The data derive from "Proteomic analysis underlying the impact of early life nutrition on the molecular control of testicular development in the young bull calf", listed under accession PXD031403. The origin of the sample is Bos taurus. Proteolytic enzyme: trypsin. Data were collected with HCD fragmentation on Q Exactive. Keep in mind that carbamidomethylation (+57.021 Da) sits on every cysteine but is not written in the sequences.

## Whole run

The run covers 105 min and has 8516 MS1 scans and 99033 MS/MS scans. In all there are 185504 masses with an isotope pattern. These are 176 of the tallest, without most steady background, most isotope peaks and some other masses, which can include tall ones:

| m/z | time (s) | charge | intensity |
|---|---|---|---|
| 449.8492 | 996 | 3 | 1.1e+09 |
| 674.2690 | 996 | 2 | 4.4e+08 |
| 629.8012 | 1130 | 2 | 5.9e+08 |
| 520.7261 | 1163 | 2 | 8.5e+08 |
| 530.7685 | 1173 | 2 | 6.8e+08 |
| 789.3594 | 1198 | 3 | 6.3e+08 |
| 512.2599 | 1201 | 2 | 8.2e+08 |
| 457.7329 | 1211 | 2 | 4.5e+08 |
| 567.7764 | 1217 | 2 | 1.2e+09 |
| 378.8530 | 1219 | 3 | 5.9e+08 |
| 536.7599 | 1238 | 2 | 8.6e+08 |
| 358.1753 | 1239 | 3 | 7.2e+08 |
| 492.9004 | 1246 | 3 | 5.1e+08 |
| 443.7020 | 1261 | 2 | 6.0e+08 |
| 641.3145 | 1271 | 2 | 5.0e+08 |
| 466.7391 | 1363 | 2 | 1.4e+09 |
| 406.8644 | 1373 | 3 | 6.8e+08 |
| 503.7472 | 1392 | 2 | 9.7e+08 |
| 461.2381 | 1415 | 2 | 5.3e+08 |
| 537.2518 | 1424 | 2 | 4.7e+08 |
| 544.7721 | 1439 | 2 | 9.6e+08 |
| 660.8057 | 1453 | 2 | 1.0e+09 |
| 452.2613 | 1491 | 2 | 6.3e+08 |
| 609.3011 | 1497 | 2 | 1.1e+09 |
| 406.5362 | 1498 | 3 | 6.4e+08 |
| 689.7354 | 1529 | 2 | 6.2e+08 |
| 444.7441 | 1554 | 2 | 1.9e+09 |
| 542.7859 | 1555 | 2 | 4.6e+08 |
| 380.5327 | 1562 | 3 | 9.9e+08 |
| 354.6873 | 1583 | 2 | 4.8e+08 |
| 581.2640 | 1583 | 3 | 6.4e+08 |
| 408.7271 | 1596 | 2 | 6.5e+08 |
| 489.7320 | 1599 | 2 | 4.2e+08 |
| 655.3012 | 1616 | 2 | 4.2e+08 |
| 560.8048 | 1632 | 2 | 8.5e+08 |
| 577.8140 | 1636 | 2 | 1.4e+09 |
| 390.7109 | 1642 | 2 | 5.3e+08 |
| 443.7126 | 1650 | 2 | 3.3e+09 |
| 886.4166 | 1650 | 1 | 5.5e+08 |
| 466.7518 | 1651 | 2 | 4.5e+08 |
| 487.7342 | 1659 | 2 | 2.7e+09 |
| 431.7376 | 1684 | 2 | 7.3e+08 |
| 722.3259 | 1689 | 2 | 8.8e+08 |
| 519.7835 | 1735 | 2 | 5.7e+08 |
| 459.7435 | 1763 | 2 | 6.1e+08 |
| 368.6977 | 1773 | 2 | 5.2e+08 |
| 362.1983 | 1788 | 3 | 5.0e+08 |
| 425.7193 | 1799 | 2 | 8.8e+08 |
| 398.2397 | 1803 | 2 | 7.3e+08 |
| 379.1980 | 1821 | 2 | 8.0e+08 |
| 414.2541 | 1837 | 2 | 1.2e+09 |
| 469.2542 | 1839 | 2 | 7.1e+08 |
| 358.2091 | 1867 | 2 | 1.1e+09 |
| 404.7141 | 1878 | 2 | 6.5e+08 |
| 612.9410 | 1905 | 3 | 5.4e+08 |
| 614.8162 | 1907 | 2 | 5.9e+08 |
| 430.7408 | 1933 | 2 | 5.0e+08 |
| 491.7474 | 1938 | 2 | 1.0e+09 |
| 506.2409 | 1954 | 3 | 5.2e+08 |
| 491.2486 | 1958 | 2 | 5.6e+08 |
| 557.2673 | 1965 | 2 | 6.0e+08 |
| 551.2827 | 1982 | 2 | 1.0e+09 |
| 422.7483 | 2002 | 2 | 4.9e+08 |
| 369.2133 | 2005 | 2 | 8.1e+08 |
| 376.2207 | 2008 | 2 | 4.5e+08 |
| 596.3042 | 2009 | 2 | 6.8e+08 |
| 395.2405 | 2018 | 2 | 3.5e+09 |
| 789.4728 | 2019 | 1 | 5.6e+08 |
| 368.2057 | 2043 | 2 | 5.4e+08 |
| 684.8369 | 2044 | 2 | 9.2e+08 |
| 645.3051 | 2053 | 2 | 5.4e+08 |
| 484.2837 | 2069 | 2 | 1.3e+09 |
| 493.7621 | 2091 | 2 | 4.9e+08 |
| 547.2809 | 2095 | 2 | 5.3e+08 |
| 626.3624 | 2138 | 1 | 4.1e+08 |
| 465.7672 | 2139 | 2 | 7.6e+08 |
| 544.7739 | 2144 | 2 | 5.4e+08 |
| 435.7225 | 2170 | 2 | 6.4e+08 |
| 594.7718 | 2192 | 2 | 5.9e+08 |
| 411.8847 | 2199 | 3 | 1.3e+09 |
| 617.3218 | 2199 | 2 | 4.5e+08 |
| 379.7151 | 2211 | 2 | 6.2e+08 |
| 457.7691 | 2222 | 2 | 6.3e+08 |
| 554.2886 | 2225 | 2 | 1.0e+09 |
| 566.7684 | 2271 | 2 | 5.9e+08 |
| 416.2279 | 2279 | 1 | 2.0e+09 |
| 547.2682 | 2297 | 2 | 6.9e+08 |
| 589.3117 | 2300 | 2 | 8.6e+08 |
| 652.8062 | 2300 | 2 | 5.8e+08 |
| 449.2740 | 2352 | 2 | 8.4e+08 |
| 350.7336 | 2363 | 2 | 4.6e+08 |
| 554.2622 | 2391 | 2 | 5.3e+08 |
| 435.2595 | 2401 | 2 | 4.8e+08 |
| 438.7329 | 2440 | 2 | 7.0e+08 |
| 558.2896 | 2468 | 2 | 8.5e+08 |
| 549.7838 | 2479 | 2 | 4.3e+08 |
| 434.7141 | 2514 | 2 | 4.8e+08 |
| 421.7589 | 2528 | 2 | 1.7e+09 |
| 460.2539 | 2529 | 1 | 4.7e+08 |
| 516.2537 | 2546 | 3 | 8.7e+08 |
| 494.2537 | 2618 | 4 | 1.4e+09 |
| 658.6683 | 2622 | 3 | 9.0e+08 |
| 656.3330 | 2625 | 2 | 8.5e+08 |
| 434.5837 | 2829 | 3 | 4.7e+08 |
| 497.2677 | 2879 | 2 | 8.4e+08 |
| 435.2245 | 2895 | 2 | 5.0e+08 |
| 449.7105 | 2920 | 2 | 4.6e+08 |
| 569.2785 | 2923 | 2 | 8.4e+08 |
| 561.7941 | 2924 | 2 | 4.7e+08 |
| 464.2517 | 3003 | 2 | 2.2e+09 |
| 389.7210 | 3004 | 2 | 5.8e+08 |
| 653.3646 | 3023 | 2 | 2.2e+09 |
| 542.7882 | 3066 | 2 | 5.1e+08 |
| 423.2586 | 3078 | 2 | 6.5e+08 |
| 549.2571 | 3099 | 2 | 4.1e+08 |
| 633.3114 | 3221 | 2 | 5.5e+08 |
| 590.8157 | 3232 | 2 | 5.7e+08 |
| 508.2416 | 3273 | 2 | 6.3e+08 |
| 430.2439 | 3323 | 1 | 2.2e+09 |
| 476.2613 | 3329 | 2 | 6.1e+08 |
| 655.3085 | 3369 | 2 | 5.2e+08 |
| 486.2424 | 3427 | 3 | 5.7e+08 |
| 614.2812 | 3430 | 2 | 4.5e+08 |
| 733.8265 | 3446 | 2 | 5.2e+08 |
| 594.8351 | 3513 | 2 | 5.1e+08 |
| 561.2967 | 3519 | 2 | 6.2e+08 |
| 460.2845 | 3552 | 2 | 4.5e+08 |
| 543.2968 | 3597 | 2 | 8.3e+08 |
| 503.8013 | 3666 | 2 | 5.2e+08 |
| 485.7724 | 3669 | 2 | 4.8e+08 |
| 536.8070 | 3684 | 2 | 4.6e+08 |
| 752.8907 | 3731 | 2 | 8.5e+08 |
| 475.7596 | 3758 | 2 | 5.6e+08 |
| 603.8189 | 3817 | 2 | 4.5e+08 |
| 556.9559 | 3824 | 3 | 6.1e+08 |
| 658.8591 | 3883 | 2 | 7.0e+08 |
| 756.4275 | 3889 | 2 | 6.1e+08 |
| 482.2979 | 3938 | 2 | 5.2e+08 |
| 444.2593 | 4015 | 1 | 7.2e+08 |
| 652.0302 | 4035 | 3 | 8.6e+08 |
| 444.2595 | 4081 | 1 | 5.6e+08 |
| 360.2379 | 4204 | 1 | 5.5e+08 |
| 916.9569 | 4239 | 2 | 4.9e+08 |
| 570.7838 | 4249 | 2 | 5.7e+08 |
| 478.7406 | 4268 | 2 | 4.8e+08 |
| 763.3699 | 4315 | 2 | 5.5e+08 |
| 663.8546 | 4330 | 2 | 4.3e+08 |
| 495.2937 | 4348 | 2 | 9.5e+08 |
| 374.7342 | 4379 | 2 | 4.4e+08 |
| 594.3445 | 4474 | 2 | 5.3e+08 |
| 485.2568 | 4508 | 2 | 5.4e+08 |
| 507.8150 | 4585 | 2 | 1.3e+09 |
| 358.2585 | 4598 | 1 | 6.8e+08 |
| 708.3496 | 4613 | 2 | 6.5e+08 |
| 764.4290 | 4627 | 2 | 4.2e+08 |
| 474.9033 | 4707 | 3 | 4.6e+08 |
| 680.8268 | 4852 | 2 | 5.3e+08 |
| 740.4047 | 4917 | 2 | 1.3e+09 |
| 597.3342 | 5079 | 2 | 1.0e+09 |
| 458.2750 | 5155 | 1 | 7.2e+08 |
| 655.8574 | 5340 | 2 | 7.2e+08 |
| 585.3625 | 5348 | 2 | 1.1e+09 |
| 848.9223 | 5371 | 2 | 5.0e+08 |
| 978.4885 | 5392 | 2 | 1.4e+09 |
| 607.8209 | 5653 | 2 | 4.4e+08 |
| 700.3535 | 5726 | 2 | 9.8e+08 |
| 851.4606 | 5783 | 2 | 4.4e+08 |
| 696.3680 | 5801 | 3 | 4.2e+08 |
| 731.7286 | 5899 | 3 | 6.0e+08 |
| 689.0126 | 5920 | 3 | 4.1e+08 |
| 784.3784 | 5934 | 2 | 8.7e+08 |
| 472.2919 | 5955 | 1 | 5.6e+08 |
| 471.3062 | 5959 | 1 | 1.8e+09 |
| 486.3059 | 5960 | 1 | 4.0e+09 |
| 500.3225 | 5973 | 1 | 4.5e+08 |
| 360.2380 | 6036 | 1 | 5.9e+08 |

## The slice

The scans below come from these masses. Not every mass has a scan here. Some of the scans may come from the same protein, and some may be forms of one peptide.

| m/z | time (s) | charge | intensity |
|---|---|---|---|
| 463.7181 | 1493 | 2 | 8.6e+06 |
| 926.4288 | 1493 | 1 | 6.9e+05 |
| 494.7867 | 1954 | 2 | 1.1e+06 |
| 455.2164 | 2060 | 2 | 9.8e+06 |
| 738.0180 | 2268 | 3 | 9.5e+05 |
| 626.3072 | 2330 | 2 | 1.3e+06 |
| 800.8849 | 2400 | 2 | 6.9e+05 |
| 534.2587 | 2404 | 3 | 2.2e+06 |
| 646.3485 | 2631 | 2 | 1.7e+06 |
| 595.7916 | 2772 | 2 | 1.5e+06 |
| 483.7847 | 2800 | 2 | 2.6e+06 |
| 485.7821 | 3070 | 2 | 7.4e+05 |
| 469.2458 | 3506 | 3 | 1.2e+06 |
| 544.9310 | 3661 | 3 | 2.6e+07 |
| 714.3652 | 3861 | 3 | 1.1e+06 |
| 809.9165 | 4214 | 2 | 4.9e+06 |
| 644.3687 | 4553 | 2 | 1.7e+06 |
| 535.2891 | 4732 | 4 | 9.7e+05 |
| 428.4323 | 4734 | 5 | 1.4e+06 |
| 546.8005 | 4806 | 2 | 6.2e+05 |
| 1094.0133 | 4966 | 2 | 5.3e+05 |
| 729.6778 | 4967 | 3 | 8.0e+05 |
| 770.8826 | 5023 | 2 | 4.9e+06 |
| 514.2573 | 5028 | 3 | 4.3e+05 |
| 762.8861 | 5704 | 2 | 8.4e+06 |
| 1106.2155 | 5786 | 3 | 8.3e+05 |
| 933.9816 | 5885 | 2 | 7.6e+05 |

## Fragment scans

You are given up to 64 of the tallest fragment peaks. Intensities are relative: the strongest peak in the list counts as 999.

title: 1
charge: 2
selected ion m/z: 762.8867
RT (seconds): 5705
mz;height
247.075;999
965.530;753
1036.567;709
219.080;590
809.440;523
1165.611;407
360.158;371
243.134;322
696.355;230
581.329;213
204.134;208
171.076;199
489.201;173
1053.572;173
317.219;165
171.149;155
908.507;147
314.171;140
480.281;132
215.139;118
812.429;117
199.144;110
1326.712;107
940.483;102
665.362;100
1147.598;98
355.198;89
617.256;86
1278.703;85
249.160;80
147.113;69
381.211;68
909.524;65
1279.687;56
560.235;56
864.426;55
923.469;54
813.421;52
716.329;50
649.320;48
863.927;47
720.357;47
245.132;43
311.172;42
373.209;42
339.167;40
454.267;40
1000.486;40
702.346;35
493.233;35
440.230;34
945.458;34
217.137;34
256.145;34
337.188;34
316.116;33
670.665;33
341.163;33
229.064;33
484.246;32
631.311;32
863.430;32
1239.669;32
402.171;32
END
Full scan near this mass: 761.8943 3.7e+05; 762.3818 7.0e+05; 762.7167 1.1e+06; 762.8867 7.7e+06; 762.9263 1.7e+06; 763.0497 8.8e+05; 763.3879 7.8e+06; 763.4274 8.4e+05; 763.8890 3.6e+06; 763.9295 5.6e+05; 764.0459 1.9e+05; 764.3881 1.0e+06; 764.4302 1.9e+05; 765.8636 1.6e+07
Interpreted peaks: 147.113 -> y_1, 204.134 -> y_2, 317.219 -> y_3, 480.281 -> y_4, 581.329 -> y_5, 696.355 -> y_6, 809.440 -> y_7, 908.507 -> y_8, 965.530 -> y_9, 1036.567 -> y_10, 1165.611 -> y_11, 1278.703 -> y_12, 247.075 -> b_2, 360.158 -> b_3, 489.201 -> b_4, 560.235 -> b_5, 617.256 -> b_6, 716.329 -> b_7, 1147.598 -> y_11-H2O, 229.064 -> b_2-H2O, 219.080 -> a_2, 215.139 -> LE-CO internal, 217.137 -> ML-CO internal, 243.134 -> LE internal, 245.132 -> ML internal, 314.171 -> LEA internal, 493.233 -> LDTY internal
Best candidate: DMLEAGVLDTYLGK
Assignment confidence: 99%
Source protein: T-complex protein 1 subunit theta (CCT8, Q3ZCI9)
Probable second peptide in the scan: VVSSVLQFGNISFK [z=2] - 199.144 -> b_2, 373.209 -> b_4, 381.211 -> y_3, 665.362 -> y_6, 812.429 -> y_7, 940.483 -> y_8, 1053.572 -> y_9, 1239.669 -> y_11, 1326.712 -> y_12

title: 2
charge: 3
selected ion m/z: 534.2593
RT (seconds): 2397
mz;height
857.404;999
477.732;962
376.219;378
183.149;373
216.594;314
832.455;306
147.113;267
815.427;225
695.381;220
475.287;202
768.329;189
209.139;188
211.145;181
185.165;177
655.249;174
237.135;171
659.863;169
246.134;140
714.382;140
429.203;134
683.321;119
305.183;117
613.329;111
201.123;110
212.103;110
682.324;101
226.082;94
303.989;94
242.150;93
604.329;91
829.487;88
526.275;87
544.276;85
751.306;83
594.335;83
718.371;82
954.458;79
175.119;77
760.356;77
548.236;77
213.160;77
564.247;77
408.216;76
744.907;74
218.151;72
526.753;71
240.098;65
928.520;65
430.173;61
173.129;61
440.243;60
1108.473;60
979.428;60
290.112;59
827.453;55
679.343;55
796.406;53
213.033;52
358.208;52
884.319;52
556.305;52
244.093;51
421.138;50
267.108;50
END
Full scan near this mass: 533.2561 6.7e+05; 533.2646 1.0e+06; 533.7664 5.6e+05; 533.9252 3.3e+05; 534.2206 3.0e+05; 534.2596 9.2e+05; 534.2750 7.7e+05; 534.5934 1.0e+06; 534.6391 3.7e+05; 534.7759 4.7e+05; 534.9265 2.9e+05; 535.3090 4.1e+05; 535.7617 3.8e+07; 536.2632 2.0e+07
Interpreted peaks: 147.113 -> y_1, 218.151 -> y_2, 305.183 -> y_3, 376.219 -> y_4, 475.287 -> y_5, 604.329 -> y_6, 718.371 -> y_7, 815.427 -> y_8, 408.216 -> y_8++, 928.520 -> y_9, 679.343 -> y_12++, 244.093 -> b_2, 201.123 -> y_2-NH3, 358.208 -> y_4-H2O, 226.082 -> b_2-H2O, 655.249 -> b_5-H2O, 768.329 -> b_6-H2O, 979.428 -> b_8-H2O, 1108.473 -> b_9-H2O, 430.173 -> YEH internal
Best candidate: ENYEHLPNEVASAK
Assignment confidence: 99%
Source protein: Deoxynucleoside triphosphate triphosphohydrolase SAMHD1 (SAMHD1, Q0VCA5)

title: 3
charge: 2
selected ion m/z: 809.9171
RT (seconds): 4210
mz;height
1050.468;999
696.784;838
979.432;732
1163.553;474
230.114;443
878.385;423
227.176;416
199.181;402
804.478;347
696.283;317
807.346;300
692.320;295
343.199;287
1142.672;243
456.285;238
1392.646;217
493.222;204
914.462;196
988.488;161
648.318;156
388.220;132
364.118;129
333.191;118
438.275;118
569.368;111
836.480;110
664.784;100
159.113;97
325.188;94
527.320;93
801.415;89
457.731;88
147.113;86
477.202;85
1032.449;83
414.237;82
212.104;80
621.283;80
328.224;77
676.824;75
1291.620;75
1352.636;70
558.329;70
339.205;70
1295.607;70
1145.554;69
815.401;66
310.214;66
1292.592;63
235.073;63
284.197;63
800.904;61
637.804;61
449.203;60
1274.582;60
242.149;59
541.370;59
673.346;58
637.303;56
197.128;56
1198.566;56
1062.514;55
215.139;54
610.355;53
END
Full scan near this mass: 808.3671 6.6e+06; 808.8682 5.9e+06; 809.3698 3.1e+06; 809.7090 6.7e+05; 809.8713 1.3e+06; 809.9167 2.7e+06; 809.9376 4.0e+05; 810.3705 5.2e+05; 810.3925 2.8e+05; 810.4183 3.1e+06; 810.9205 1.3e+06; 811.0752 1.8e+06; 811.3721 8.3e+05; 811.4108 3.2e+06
Interpreted peaks: 147.113 -> y_1, 333.191 -> y_2, 493.222 -> y_3, 621.283 -> y_4, 692.320 -> y_5, 807.346 -> y_6, 878.385 -> y_7, 979.432 -> y_8, 1050.468 -> y_9, 1163.553 -> y_10, 1291.620 -> y_11, 1392.646 -> y_12, 227.176 -> b_2, 328.224 -> b_3, 456.285 -> b_4, 569.368 -> b_5, 1032.449 -> y_9-H2O, 1145.554 -> y_10-H2O, 1274.582 -> y_11-NH3, 637.303 -> y_11-H2O++, 310.214 -> b_3-H2O, 438.275 -> b_4-H2O, 199.181 -> a_2, 541.370 -> a_5, 800.904 -> parent-H2O++, 197.128 -> LT-H2O internal, 212.104 -> TQ-H2O internal, 215.139 -> LT internal, 230.114 -> TQ internal, 242.149 -> QL internal, 325.188 -> LTQ-H2O internal, 343.199 -> LTQ internal, 414.237 -> TQLA internal, 637.804 -> y_11-H2O++ isotope
Best candidate: ILTQLATADAQCWK
Assignment confidence: 99%
Source protein: Dipeptidyl peptidase 3 (DPP3, A0AAA9T7D8)

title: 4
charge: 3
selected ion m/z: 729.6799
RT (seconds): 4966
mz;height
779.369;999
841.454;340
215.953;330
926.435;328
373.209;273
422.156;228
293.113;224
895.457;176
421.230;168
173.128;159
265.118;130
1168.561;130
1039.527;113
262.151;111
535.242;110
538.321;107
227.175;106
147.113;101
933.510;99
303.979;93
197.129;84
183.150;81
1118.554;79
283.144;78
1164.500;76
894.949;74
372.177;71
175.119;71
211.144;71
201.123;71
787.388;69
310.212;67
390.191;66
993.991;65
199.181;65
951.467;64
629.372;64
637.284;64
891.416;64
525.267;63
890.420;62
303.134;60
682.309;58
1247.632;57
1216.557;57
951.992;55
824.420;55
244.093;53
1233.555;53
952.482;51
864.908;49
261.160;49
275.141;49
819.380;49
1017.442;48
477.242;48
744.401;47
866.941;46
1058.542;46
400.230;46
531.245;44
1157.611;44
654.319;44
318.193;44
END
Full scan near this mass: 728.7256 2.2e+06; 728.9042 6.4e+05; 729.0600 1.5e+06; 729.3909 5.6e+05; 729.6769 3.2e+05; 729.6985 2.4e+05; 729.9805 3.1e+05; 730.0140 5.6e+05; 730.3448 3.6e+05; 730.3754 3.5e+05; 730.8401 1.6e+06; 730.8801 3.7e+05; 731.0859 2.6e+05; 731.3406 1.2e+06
Interpreted peaks: 147.113 -> y_1, 373.209 -> y_3, 787.388 -> y_7, 1017.442 -> y_9, 1164.500 -> y_10, 197.129 -> b_2, 310.212 -> b_3, 538.321 -> b_5, 895.457 -> b_8
Best candidate: PVIVEPMEQFDDEDGLPEK
Assignment confidence: 90%
Source protein: Paraspeckle component 1 (PSPC1, Q1LZD9)

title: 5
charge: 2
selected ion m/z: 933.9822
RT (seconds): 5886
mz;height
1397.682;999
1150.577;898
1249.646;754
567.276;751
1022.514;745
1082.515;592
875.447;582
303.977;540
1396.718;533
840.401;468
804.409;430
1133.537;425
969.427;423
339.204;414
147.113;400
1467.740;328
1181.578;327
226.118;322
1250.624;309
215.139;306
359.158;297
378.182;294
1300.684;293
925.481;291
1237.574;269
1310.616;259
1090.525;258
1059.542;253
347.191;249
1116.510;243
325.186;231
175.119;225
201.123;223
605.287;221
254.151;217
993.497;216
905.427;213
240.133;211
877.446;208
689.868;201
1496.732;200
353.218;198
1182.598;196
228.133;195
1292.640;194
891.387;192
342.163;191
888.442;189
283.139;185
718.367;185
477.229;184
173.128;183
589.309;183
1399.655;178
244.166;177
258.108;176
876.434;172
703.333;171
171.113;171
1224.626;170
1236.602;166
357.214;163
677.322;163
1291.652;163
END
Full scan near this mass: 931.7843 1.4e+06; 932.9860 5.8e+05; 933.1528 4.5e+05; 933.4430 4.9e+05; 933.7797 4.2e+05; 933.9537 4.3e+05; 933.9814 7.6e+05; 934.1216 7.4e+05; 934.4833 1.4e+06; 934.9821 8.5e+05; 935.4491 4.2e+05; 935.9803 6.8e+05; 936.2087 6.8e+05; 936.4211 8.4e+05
Interpreted peaks: 147.113 -> y_1, 378.182 -> y_3, 840.401 -> y_7, 969.427 -> y_8, 1082.515 -> y_9, 1181.578 -> y_10, 1310.616 -> y_11, 1397.682 -> y_12, 1496.732 -> y_13, 877.446 -> y_16++, 171.113 -> b_2, 1292.640 -> y_11-H2O, 353.218 -> b_4-H2O, 925.481 -> parent-NH3++, 357.214 -> GLSV internal
Best candidate: LGLSVSEVIEGYEIACK
Assignment confidence: 99%
Source protein: T-complex protein 1 subunit theta (CCT8, Q3ZCI9)
Probable second peptide in the scan: ITGEAFVQFASQELAEK [z=2] - 215.139 -> b_2, 347.191 -> y_3, 804.409 -> y_7, 875.447 -> y_8, 993.497 -> b_9, 1022.514 -> y_9, 1150.577 -> y_10, 1249.646 -> y_11, 1396.718 -> y_12, 1467.740 -> y_13

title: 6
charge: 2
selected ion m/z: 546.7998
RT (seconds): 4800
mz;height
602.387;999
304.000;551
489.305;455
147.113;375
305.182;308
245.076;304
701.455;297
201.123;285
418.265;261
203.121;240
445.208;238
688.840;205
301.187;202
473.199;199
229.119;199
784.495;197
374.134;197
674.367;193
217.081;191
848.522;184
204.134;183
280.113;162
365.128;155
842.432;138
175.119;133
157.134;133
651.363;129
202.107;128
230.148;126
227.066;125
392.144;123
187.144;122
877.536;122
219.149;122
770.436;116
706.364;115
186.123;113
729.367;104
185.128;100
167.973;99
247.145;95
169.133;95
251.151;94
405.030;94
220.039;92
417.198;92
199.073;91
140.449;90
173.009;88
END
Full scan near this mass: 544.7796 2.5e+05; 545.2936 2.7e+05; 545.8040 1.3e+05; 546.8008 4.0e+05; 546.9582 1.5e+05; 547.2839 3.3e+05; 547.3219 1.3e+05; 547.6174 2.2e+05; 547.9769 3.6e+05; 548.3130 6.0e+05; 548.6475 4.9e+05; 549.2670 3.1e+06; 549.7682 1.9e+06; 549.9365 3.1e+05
Interpreted peaks: 147.113 -> y_1, 204.134 -> y_2, 305.182 -> y_3, 418.265 -> y_4, 489.305 -> y_5, 602.387 -> y_6, 701.455 -> y_7, 848.522 -> y_8, 245.076 -> b_2, 392.144 -> b_3, 186.123 -> y_2-H2O, 227.066 -> b_2-H2O, 374.134 -> b_3-H2O, 473.199 -> b_4-H2O, 217.081 -> a_2, 157.134 -> LA-CO internal, 185.128 -> LA internal, 219.149 -> FV-CO internal, 247.145 -> FV internal
Best candidate: EDFVLAITGK
Assignment confidence: 99%
Source protein: Nuclear factor 1 (NFIC, A0AAA9TBG7)

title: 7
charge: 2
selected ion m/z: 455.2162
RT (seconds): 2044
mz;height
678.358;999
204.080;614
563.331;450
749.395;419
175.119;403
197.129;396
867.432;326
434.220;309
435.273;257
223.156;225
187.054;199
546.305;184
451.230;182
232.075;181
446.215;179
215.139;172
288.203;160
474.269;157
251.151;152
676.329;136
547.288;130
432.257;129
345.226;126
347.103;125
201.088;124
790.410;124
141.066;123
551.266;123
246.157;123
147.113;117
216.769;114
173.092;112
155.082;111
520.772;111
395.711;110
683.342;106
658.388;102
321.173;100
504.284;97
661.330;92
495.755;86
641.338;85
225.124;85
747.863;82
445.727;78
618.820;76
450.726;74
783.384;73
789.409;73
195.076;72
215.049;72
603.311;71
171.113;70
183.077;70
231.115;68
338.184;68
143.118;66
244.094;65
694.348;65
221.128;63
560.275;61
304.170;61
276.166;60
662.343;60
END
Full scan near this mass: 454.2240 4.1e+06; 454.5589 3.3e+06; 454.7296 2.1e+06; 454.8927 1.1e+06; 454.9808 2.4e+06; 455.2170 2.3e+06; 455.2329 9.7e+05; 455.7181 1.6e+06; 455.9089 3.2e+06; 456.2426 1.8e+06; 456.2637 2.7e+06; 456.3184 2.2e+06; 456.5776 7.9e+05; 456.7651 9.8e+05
Interpreted peaks: 175.119 -> y_1, 288.203 -> y_2, 435.273 -> y_3, 563.331 -> y_4, 678.358 -> y_5, 749.395 -> y_6, 232.075 -> b_2, 347.103 -> b_3, 546.305 -> y_4-NH3, 661.330 -> y_5-NH3, 204.080 -> a_2, 446.215 -> parent-H2O++, 244.094 -> DQ internal
Best candidate: CADQFIR
Assignment confidence: 99%
Source protein: Collagen type IV alpha 2 chain (COL4A2, F1N7Q7)
Probable second peptide in the scan: HIAEEADRKYEEVAR [z=4] - 246.157 -> y_2, 251.151 -> b_2, 345.226 -> y_3, 451.230 -> b_4, 474.269 -> y_4, 603.311 -> y_5

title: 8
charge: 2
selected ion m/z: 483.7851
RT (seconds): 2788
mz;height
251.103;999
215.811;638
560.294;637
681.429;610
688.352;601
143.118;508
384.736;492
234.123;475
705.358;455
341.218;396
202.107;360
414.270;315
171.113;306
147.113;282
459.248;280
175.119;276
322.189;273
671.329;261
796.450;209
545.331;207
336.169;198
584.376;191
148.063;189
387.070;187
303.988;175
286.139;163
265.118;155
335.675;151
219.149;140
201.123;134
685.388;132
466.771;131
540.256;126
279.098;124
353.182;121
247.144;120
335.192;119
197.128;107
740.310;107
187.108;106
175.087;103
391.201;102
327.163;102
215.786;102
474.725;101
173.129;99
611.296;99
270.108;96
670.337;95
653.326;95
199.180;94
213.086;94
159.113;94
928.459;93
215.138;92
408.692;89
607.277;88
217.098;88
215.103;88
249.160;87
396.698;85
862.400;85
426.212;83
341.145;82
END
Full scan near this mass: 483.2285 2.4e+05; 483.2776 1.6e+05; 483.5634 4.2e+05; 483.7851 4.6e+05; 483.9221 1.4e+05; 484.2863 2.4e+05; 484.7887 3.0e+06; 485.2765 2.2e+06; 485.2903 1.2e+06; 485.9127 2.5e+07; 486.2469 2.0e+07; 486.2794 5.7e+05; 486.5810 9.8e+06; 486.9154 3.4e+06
Interpreted peaks: 147.113 -> y_1, 414.270 -> y_4, 584.376 -> y_6, 681.429 -> y_7, 341.218 -> y_7++, 796.450 -> y_8, 171.113 -> b_2, 286.139 -> b_3, 143.118 -> a_2, 270.108 -> DPG internal
Best candidate: AVDPGLPAVK
Assignment confidence: 99%
Source protein: Cilia- and flagella-associated protein 53 (MBD1, A0AAA9SCN9)

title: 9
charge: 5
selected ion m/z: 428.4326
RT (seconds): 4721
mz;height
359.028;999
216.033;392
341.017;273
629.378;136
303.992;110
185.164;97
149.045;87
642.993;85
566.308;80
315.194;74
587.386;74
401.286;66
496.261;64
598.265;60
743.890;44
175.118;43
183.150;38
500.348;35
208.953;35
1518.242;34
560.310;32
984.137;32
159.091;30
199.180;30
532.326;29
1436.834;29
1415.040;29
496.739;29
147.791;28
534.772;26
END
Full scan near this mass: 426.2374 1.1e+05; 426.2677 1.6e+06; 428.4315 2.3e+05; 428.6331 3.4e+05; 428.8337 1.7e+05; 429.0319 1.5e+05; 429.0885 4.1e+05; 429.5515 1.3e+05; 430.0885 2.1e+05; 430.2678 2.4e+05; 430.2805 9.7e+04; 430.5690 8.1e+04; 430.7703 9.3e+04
Interpreted peaks: 175.118 -> y_1, 532.326 -> y_4, 629.378 -> y_5, 315.194 -> y_5++, 743.890 -> y_12++, 496.261 -> y_12+++, 566.308 -> y_14+++, 185.164 -> a_2
Best candidate: VINDPIHGHIEFHPLLMR
Assignment confidence: 90%
Source protein: Deoxynucleoside triphosphate triphosphohydrolase SAMHD1 (SAMHD1, Q0VCA5)

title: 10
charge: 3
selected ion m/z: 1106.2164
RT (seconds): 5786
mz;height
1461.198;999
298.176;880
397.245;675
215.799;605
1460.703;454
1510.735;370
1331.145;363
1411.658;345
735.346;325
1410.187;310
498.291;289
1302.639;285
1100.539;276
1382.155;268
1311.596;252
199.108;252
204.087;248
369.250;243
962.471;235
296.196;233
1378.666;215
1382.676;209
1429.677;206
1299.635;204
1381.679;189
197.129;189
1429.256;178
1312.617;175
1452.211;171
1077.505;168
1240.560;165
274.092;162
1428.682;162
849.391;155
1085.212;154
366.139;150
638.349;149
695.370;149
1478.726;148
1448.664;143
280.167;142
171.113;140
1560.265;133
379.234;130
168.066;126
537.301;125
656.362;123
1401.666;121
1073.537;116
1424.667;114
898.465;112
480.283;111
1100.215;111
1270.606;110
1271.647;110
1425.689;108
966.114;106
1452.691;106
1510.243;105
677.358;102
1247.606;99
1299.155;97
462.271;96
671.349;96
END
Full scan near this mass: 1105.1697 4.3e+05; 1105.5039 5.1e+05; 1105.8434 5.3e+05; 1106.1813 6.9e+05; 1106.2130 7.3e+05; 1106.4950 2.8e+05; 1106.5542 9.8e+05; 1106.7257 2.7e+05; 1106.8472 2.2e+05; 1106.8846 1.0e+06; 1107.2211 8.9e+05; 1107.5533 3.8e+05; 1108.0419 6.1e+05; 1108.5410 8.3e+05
Interpreted peaks: 735.346 -> y_7, 849.391 -> y_8, 962.471 -> y_9, 1077.505 -> y_10, 1240.560 -> y_11, 1311.596 -> y_12, 1424.667 -> y_13, 1302.639 -> y_24++, 1331.145 -> y_25++, 1381.679 -> y_26++, 1410.187 -> y_27++, 1460.703 -> y_28++, 1510.243 -> y_29++, 199.108 -> b_2, 298.176 -> b_3, 397.245 -> b_4, 498.291 -> b_5, 656.362 -> b_7, 1271.647 -> b_13, 671.349 -> y_7-CH4SO, 1247.606 -> y_12-CH4SO, 1401.666 -> y_27-NH3++, 1452.211 -> y_28-NH3++, 280.167 -> b_3-H2O, 379.234 -> b_4-H2O, 480.283 -> b_5-H2O, 537.301 -> b_6-H2O, 638.349 -> b_7-H2O, 695.370 -> b_8-H2O, 1461.198 -> b_29-NH3++, 171.113 -> a_2, 369.250 -> a_4, 1100.215 -> parent-H2O+++, 1100.539 -> parent-NH3+++, 197.129 -> PV internal, 296.196 -> PVV internal
Best candidate: TPVVTGTGPNFSLGELQGHLAYDLNPASTGM[Oxidation]R
Assignment confidence: 90%
Source protein: Nuclear factor 1 (NFIC, A0AAA9TBG7)

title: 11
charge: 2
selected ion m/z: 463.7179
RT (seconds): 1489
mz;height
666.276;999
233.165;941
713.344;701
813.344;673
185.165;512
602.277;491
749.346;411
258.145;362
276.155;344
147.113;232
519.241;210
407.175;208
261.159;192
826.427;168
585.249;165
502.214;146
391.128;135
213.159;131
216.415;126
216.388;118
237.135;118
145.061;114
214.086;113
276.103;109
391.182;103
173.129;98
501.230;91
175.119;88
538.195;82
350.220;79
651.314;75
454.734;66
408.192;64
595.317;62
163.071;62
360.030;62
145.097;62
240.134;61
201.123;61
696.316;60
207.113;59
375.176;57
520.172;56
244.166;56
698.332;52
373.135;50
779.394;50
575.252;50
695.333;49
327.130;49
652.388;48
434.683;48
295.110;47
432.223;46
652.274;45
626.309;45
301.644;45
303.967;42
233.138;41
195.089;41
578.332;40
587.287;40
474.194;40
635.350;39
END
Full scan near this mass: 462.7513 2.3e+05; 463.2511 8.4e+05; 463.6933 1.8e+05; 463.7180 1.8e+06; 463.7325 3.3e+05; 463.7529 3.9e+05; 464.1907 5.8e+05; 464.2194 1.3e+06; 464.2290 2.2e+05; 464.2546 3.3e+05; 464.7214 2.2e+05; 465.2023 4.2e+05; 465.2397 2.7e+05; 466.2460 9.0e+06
Interpreted peaks: 147.113 -> y_1, 276.155 -> y_2, 391.182 -> y_3, 519.241 -> y_4, 666.276 -> y_5, 813.344 -> y_6, 407.175 -> y_6++, 261.159 -> b_2, 408.192 -> b_3, 258.145 -> y_2-H2O, 501.230 -> y_4-H2O, 502.214 -> y_4-NH3, 602.277 -> y_5-CH4SO, 749.346 -> y_6-CH4SO, 375.176 -> y_6-CH4SO++, 233.165 -> a_2, 276.103 -> M[Oxidation]Q internal, 295.110 -> FM[Oxidation] internal, 373.135 -> QDE internal, 391.128 -> M[Oxidation]QD internal, 520.172 -> M[Oxidation]QDE internal, 538.195 -> FM[Oxidation]QD internal
Best candidate: LFM[Oxidation]QDEK
Assignment confidence: 99%
Source protein: Dipeptidyl peptidase 3 (DPP3, A0AAA9T7D8)

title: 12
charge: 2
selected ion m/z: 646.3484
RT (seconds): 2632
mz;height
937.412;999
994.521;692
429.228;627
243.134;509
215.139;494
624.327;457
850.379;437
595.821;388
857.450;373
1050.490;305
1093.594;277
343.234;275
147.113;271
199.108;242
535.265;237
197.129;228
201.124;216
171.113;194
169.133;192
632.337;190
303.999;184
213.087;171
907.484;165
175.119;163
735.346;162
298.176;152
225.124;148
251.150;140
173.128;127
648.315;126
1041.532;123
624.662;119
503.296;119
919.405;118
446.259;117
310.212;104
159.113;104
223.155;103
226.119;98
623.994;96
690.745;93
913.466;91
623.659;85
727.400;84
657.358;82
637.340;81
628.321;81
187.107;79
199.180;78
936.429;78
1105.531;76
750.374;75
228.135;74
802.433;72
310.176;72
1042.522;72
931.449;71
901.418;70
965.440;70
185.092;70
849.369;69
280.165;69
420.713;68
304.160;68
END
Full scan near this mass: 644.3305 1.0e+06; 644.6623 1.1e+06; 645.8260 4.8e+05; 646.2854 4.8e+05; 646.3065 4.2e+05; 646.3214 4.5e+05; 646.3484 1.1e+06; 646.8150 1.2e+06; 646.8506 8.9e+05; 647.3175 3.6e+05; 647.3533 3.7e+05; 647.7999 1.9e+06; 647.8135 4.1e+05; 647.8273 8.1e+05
Interpreted peaks: 147.113 -> y_1, 343.234 -> y_3, 907.484 -> y_8, 994.521 -> y_9, 1093.594 -> y_10, 595.821 -> y_11++, 199.108 -> b_2, 298.176 -> b_3, 280.165 -> b_3-H2O, 931.449 -> b_9-H2O, 171.113 -> a_2, 637.340 -> parent-H2O++
Best candidate: TPVSSQTFTPVK
Assignment confidence: 99%
Source protein: MORC family CW-type zinc finger 3 (MORC3, A0ABI0NXW8)

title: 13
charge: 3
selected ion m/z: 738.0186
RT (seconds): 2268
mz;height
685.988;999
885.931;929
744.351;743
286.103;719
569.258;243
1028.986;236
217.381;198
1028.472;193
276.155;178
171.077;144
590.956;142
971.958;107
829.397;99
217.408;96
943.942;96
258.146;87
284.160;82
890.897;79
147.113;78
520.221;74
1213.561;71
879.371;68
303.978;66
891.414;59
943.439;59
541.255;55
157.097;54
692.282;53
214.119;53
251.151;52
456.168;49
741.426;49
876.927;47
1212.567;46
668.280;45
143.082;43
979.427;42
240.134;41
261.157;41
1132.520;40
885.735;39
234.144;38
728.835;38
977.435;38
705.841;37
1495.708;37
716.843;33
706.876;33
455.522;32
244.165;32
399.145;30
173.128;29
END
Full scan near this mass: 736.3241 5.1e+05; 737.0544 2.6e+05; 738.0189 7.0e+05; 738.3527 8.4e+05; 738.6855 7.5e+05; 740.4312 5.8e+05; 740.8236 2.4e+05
Interpreted peaks: 147.113 -> y_1, 276.155 -> y_2, 520.221 -> y_4, 692.282 -> y_6, 744.351 -> y_14++, 829.397 -> y_16++, 885.931 -> y_17++, 943.439 -> y_18++, 971.958 -> y_19++, 1028.472 -> y_20++, 685.988 -> y_20+++, 157.097 -> b_2, 258.146 -> y_2-H2O, 876.927 -> y_17-H2O++, 284.160 -> P[Oxidation]GL internal, 286.103 -> P[Oxidation]GD internal, 569.258 -> P[Oxidation]GDP[Oxidation]GL internal, 943.942 -> y_18++ isotope
Best candidate: GVP[Oxidation]GDP[Oxidation]GLPGRP[Oxidation]GTTIGDEDEK
Assignment confidence: 20%
Close rivals: GVP[Oxidation]GDP[Oxidation]GLP[Oxidation]GRPGTTIGDEDEK (20%)
Source protein: Collagen type IV alpha 2 chain (COL4A2, F1N7Q7), if the peptide is right

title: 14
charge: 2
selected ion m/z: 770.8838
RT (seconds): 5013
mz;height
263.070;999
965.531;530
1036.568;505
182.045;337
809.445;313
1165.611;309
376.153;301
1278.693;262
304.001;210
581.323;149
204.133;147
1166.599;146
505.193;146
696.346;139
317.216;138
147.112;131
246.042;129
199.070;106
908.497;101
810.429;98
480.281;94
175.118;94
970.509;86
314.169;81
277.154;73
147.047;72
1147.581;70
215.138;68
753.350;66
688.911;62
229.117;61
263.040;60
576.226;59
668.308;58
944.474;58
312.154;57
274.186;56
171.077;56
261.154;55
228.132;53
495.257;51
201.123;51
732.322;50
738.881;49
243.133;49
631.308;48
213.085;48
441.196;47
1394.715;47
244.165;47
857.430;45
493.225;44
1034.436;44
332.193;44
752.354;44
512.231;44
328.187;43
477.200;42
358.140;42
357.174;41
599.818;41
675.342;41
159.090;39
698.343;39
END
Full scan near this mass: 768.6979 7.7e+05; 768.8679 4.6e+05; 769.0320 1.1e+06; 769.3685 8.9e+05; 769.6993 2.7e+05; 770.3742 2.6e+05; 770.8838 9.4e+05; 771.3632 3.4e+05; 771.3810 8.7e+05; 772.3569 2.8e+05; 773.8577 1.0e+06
Against scan 1, the neutral mass is about 15.99 Da heavier. The peaks in common include scan 1's y_5, y_6, y_7, y_8, y_9, y_10, y_11 and y_12. Moved by the same mass: that scan's b_2 to 263.070, b_3 to 376.153, b_4 to 505.193, b_5 to 576.226, b_7 to 732.322.
Interpreted peaks: 147.112 -> y_1, 204.133 -> y_2, 317.216 -> y_3, 480.281 -> y_4, 581.323 -> y_5, 696.346 -> y_6, 809.445 -> y_7, 908.497 -> y_8, 965.531 -> y_9, 1036.568 -> y_10, 1165.611 -> y_11, 1278.693 -> y_12, 263.070 -> b_2, 376.153 -> b_3, 505.193 -> b_4, 576.226 -> b_5, 732.322 -> b_7, 1147.581 -> y_11-H2O, 199.070 -> b_2-CH4SO, 312.154 -> b_3-CH4SO, 358.140 -> b_3-H2O, 441.196 -> b_4-CH4SO, 512.231 -> b_5-CH4SO, 477.200 -> a_4, 738.881 -> parent-CH4SO++, 201.123 -> LD-CO internal, 215.138 -> LE-CO internal, 228.132 -> AGV internal, 229.117 -> LD internal, 243.133 -> LE internal, 277.154 -> YL internal, 314.169 -> LEA internal, 328.187 -> VLD internal, 357.174 -> EAGV internal, 493.225 -> LDTY internal
Best candidate: DM[Oxidation]LEAGVLDTYLGK
Assignment confidence: 99%
Source protein: T-complex protein 1 subunit theta (CCT8, Q3ZCI9)

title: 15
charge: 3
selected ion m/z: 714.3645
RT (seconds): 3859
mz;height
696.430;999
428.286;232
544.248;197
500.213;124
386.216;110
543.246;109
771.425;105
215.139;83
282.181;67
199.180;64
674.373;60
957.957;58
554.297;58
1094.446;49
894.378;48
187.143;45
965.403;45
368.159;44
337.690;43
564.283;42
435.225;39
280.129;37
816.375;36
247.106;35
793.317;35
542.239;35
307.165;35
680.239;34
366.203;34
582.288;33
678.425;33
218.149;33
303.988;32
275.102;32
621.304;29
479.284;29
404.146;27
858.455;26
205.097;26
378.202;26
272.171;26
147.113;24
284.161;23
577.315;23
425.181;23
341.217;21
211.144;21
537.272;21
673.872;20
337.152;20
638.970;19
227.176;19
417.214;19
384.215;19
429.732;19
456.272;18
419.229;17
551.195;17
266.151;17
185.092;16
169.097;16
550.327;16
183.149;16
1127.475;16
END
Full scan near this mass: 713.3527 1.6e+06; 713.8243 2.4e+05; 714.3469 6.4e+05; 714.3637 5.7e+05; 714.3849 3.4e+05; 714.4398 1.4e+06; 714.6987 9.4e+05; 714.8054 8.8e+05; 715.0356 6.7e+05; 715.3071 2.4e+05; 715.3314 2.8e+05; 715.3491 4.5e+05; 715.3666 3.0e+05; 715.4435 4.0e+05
Interpreted peaks: 272.171 -> y_2, 577.315 -> y_5, 674.373 -> y_6, 337.690 -> y_6++, 771.425 -> y_7, 386.216 -> y_7++, 858.455 -> y_8, 429.732 -> y_8++, 816.375 -> y_16++, 957.957 -> y_19++, 638.970 -> y_19+++, 227.176 -> b_2, 199.180 -> a_2
Best candidate: LLPSVWAGSEDGASPPPAHPR
Assignment confidence: 90%
Source protein: Cilia- and flagella-associated protein 53 (MBD1, A0AAA9SCN9)

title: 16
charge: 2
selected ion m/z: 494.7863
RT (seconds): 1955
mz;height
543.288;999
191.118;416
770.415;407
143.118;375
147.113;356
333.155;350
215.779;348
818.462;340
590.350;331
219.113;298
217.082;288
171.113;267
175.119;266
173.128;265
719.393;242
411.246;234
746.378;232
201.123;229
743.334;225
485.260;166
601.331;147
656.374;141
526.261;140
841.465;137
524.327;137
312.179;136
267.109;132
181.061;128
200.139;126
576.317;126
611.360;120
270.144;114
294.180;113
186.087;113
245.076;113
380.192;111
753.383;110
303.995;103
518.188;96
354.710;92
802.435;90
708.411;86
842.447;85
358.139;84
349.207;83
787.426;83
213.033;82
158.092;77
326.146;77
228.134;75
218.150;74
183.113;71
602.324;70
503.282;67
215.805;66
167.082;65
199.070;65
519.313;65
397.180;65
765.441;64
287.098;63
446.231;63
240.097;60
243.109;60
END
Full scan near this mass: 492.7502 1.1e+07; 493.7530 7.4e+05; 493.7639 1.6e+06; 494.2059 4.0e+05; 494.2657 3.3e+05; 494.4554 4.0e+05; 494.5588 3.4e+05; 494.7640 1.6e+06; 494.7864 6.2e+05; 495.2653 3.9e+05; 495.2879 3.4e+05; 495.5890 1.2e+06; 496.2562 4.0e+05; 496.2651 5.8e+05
Interpreted peaks: 147.113 -> y_1, 349.207 -> y_3, 519.313 -> y_5, 590.350 -> y_6, 719.393 -> y_7, 818.462 -> y_8, 171.113 -> b_2, 143.118 -> a_2
Best candidate: AVVEAGITTK
Assignment confidence: 99%
Source protein: Protein associated with LIN7 2, MAGUK p55 family member (PALS2, F1MU05)
Probable second peptide in the scan: FANLPNNAK [z=2] - 218.150 -> y_2, 219.113 -> b_2, 333.155 -> b_3, 543.288 -> b_5, 656.374 -> y_6, 770.415 -> y_7

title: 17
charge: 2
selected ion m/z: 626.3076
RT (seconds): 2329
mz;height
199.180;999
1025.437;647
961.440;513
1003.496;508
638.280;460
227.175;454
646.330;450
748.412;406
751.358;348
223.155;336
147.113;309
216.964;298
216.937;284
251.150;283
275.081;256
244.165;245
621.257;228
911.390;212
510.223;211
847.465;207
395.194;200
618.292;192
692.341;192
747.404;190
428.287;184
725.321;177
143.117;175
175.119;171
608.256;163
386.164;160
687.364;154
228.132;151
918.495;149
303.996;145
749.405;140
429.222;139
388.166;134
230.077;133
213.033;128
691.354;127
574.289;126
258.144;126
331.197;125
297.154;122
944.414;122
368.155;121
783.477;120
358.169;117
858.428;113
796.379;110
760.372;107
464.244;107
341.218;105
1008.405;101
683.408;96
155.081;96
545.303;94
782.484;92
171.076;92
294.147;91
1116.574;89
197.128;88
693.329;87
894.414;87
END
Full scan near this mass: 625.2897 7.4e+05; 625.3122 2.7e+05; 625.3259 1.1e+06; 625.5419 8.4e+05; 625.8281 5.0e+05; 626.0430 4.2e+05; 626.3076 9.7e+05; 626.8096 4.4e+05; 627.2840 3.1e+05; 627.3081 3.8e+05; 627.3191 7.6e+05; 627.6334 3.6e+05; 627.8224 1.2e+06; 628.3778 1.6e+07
Interpreted peaks: 147.113 -> y_1, 294.147 -> y_2, 395.194 -> y_3, 510.223 -> y_4, 638.280 -> y_5, 751.358 -> y_6, 911.390 -> y_7, 1025.437 -> y_8, 227.175 -> b_2, 341.218 -> b_3, 331.197 -> y_3-CH4SO, 621.257 -> y_5-NH3, 687.364 -> y_6-CH4SO, 961.440 -> y_8-CH4SO, 1008.405 -> y_8-NH3, 199.180 -> a_2, 388.166 -> LNC internal
Best candidate: LLNCIQDTM[Oxidation]K
Assignment confidence: 99%
Source protein: Deoxynucleoside triphosphate triphosphohydrolase SAMHD1 (SAMHD1, Q0VCA5)

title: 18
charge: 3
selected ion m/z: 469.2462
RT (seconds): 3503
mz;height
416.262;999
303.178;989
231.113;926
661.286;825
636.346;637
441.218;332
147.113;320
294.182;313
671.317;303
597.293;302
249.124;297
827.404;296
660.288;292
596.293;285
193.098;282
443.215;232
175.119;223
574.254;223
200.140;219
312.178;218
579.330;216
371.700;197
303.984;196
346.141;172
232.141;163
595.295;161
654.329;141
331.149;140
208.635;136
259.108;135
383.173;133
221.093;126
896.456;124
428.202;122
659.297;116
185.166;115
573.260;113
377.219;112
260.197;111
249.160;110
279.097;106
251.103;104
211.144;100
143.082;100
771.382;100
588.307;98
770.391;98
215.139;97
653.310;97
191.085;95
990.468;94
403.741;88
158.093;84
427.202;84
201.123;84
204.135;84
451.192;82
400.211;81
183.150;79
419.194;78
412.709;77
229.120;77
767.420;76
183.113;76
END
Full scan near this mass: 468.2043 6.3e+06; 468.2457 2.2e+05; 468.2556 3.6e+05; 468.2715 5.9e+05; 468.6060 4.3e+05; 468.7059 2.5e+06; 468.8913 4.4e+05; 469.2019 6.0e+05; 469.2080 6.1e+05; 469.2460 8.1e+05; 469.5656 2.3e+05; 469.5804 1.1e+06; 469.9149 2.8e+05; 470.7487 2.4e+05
Interpreted peaks: 175.119 -> y_1, 232.141 -> y_2, 303.178 -> y_3, 416.262 -> y_4, 208.635 -> y_4++, 579.330 -> y_5, 636.346 -> y_6, 671.317 -> b_6, 770.391 -> b_7, 827.404 -> b_8, 990.468 -> b_9, 158.093 -> y_1-NH3, 259.108 -> b_2-H2O, 653.310 -> b_6-H2O, 249.124 -> a_2
Best candidate: FEHSLGVGYLAGR
Assignment confidence: 99%
Source protein: Deoxynucleoside triphosphate triphosphohydrolase SAMHD1 (SAMHD1, Q0VCA5)

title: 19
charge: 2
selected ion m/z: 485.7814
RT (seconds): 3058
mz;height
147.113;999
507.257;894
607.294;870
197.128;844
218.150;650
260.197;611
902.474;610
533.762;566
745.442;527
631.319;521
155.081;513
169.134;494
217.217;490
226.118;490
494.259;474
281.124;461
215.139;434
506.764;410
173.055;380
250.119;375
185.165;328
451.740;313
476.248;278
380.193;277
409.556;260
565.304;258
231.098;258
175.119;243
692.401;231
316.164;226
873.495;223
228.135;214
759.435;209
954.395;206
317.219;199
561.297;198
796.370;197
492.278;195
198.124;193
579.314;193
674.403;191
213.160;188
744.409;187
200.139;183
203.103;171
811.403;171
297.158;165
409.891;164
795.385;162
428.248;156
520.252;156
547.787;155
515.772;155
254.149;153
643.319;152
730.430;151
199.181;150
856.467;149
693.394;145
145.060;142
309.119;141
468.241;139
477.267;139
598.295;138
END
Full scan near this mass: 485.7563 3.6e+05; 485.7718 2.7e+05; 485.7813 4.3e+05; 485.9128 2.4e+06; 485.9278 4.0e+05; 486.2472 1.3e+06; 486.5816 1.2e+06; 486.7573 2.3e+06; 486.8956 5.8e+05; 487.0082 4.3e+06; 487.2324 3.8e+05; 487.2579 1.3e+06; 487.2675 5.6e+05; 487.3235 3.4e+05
Interpreted peaks: 147.113 -> y_1, 260.197 -> y_2, 674.403 -> y_6, 745.442 -> y_7, 873.495 -> y_8, 226.118 -> b_2, 297.158 -> b_3, 856.467 -> y_8-NH3, 428.248 -> y_8-H2O++, 380.193 -> b_4-H2O, 494.259 -> b_5-NH3, 565.304 -> b_6-NH3, 198.124 -> a_2, 477.267 -> parent-NH3++
Best candidate: PQATIAEIK
Assignment confidence: 98%
Source protein: Very-long-chain enoyl-CoA reductase (TECR, Q3ZCD7)

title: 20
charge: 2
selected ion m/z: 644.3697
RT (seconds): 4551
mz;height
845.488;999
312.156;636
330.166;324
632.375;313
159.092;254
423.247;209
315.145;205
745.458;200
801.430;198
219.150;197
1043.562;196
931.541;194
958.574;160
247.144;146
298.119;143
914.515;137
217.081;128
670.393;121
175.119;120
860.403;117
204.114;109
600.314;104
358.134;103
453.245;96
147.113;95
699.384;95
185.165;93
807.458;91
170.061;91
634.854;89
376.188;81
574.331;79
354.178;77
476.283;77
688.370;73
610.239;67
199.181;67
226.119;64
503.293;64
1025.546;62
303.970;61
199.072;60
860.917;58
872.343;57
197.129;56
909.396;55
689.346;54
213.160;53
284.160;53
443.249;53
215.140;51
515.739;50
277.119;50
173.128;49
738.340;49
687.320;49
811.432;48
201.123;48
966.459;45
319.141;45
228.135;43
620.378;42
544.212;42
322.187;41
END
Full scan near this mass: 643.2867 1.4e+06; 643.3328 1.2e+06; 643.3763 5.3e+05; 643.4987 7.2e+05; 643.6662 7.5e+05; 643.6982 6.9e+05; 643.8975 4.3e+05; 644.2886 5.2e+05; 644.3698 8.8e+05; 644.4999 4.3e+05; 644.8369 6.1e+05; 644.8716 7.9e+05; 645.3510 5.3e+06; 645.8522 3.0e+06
Interpreted peaks: 147.113 -> y_1, 620.378 -> y_5, 845.488 -> y_7, 423.247 -> y_7++, 958.574 -> y_8, 217.081 -> b_2, 330.166 -> b_3, 443.249 -> b_4, 199.072 -> b_2-H2O, 312.156 -> b_3-H2O, 354.178 -> PQQ internal, 453.245 -> PQQV internal, 600.314 -> PQQVF internal, 699.384 -> PQQVFV internal
Best candidate: DTIIPQQVFVK
Assignment confidence: 99%
Source protein: Protein associated with LIN7 2, MAGUK p55 family member (PALS2, F1MU05)
Probable second peptide in the scan: DNQWLGVTLSR [z=2] - 175.119 -> y_1, 358.134 -> b_3, 476.283 -> y_4, 544.212 -> b_4, 632.375 -> y_6, 745.458 -> y_7, 931.541 -> y_8

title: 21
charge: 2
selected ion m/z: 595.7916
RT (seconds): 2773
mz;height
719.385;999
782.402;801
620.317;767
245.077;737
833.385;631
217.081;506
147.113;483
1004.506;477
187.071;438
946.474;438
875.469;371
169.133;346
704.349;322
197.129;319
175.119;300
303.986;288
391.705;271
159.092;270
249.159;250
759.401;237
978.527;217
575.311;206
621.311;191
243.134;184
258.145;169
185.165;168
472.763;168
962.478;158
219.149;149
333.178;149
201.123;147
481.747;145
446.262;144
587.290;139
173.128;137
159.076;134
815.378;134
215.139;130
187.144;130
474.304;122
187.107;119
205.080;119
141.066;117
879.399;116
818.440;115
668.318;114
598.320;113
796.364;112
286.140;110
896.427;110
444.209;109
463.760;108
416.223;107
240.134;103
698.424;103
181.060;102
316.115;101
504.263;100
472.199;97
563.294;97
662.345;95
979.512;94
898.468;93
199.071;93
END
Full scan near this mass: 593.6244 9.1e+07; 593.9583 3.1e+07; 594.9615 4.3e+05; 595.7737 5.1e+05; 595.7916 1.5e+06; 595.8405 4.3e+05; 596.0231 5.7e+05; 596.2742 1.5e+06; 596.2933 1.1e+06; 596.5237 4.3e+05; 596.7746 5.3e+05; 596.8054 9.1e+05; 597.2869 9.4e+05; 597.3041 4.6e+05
Interpreted peaks: 175.119 -> y_1, 416.223 -> y_4, 563.294 -> y_5, 620.317 -> y_6, 719.385 -> y_7, 818.440 -> y_8, 875.469 -> y_9, 1004.506 -> y_10, 187.071 -> b_2, 316.115 -> b_3, 472.199 -> b_5, 159.076 -> a_2, 444.209 -> a_5, 587.290 -> parent-NH3++, 286.140 -> EGV internal
Best candidate: GEEGVVGFSGPR
Assignment confidence: 99%
Source protein: Collagen type IV alpha 2 chain (COL4A2, F1N7Q7)
Probable second peptide in the scan: DELEEELGEK [z=2] - 147.113 -> y_1, 245.077 -> b_2, 333.178 -> y_3, 446.262 -> y_4, 704.349 -> y_6, 833.385 -> y_7, 946.474 -> y_8

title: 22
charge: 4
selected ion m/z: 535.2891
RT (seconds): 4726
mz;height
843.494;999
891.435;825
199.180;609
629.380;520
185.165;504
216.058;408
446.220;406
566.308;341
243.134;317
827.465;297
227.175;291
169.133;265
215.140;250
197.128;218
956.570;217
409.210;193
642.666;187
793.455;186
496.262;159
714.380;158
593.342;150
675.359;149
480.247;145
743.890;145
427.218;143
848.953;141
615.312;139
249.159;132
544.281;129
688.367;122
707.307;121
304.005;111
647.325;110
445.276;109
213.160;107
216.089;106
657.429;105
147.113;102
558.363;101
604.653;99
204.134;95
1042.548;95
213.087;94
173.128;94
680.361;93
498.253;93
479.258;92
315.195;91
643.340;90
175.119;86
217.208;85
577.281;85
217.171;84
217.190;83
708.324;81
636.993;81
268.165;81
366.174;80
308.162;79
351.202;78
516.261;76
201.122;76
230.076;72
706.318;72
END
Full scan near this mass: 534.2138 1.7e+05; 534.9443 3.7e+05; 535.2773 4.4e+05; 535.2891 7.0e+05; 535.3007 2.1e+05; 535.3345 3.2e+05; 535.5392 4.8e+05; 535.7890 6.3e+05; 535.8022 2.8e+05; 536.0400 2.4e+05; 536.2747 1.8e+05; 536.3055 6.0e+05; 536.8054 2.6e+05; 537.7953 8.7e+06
Same neutral mass as scan 9, in a different charge state and at about the same time. Recurring here: that scan's y_1, y_5, y_5++, y_12++, y_12+++ and y_14+++.
Interpreted peaks: 175.119 -> y_1, 629.380 -> y_5, 315.195 -> y_5++, 1042.548 -> y_8, 675.359 -> y_11++, 743.890 -> y_12++, 496.262 -> y_12+++, 848.953 -> y_14++, 566.308 -> y_14+++, 604.653 -> y_15+++, 642.666 -> y_16+++, 680.361 -> y_17+++, 213.160 -> b_2, 409.210 -> b_11+++, 185.165 -> a_2
Best candidate: VINDPIHGHIEFHPLLMR
Assignment confidence: 99%
Source protein: Deoxynucleoside triphosphate triphosphohydrolase SAMHD1 (SAMHD1, Q0VCA5)

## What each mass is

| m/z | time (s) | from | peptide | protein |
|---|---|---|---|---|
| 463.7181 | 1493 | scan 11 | LFM[Oxidation]QDEK | DPP3 |
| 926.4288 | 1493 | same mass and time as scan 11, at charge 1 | LFM[Oxidation]QDEK | DPP3 |
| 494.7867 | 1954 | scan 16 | AVVEAGITTK | PALS2 |
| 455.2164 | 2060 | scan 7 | CADQFIR | COL4A2 |
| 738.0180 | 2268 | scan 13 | GVP[Oxidation]GDP[Oxidation]GLPGRP[Oxidation]GTTIGDEDEK (only a guess) | COL4A2, if the peptide is right |
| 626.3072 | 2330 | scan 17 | LLNCIQDTM[Oxidation]K | SAMHD1 |
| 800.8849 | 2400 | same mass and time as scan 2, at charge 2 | ENYEHLPNEVASAK | SAMHD1 |
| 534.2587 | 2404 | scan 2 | ENYEHLPNEVASAK | SAMHD1 |
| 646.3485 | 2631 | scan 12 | TPVSSQTFTPVK | MORC3 |
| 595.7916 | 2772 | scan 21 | GEEGVVGFSGPR | COL4A2 |
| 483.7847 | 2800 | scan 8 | AVDPGLPAVK | MBD1 |
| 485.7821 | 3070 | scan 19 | PQATIAEIK | TECR |
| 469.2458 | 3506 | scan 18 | FEHSLGVGYLAGR | SAMHD1 |
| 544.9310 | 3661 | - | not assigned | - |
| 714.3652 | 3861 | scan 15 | LLPSVWAGSEDGASPPPAHPR | MBD1 |
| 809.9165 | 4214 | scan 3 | ILTQLATADAQCWK | DPP3 |
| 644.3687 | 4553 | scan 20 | DTIIPQQVFVK | PALS2 |
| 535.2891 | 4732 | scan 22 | VINDPIHGHIEFHPLLMR | SAMHD1 |
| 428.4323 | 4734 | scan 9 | VINDPIHGHIEFHPLLMR | SAMHD1 |
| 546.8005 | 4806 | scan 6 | EDFVLAITGK | NFIC |
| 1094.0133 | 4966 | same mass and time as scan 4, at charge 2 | PVIVEPMEQFDDEDGLPEK | PSPC1 |
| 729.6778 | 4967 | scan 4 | PVIVEPMEQFDDEDGLPEK | PSPC1 |
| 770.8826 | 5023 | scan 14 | DM[Oxidation]LEAGVLDTYLGK | CCT8 |
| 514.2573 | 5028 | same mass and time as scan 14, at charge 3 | DM[Oxidation]LEAGVLDTYLGK | CCT8 |
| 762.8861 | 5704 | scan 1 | DMLEAGVLDTYLGK | CCT8 |
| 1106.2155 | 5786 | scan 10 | TPVVTGTGPNFSLGELQGHLAYDLNPASTGM[Oxidation]R | NFIC |
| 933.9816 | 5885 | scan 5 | LGLSVSEVIEGYEIACK | CCT8 |

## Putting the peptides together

- Scans 1, 5 and 14: 2 peptides of T-complex protein 1 subunit theta (CCT8, Q3ZCI9). These scans cover residues 121-137 and 491-504 of its 548 residues.
- Scans 2, 9, 17, 18 and 22: 4 peptides of Deoxynucleoside triphosphate triphosphohydrolase SAMHD1 (SAMHD1, Q0VCA5). These scans cover residues 95-122, 153-165 and 459-472 of its 589 residues.
- Scans 3 and 11: 2 peptides of Dipeptidyl peptidase 3 (DPP3, A0AAA9T7D8). These scans cover residues 480-486 and 734-747 of its 750 residues.
- Scans 6 and 10: 2 peptides of Nuclear factor 1 (NFIC, A0AAA9TBG7). These scans cover residues 112-121 and 259-290 of its 528 residues.
- Scans 7 and 21: 2 peptides of Collagen type IV alpha 2 chain (COL4A2, F1N7Q7). These scans cover residues 293-304 and 485-491 of its 1710 residues. Scan 13 may belong here too.
- Scans 8 and 15: 2 peptides of Cilia- and flagella-associated protein 53 (MBD1, A0AAA9SCN9). These scans cover residues 411-431 and 555-564 of its 1171 residues.
- Scans 16 and 20: 2 peptides of Protein associated with LIN7 2, MAGUK p55 family member (PALS2, F1MU05). These scans cover residues 365-375 and 624-633 of its 694 residues.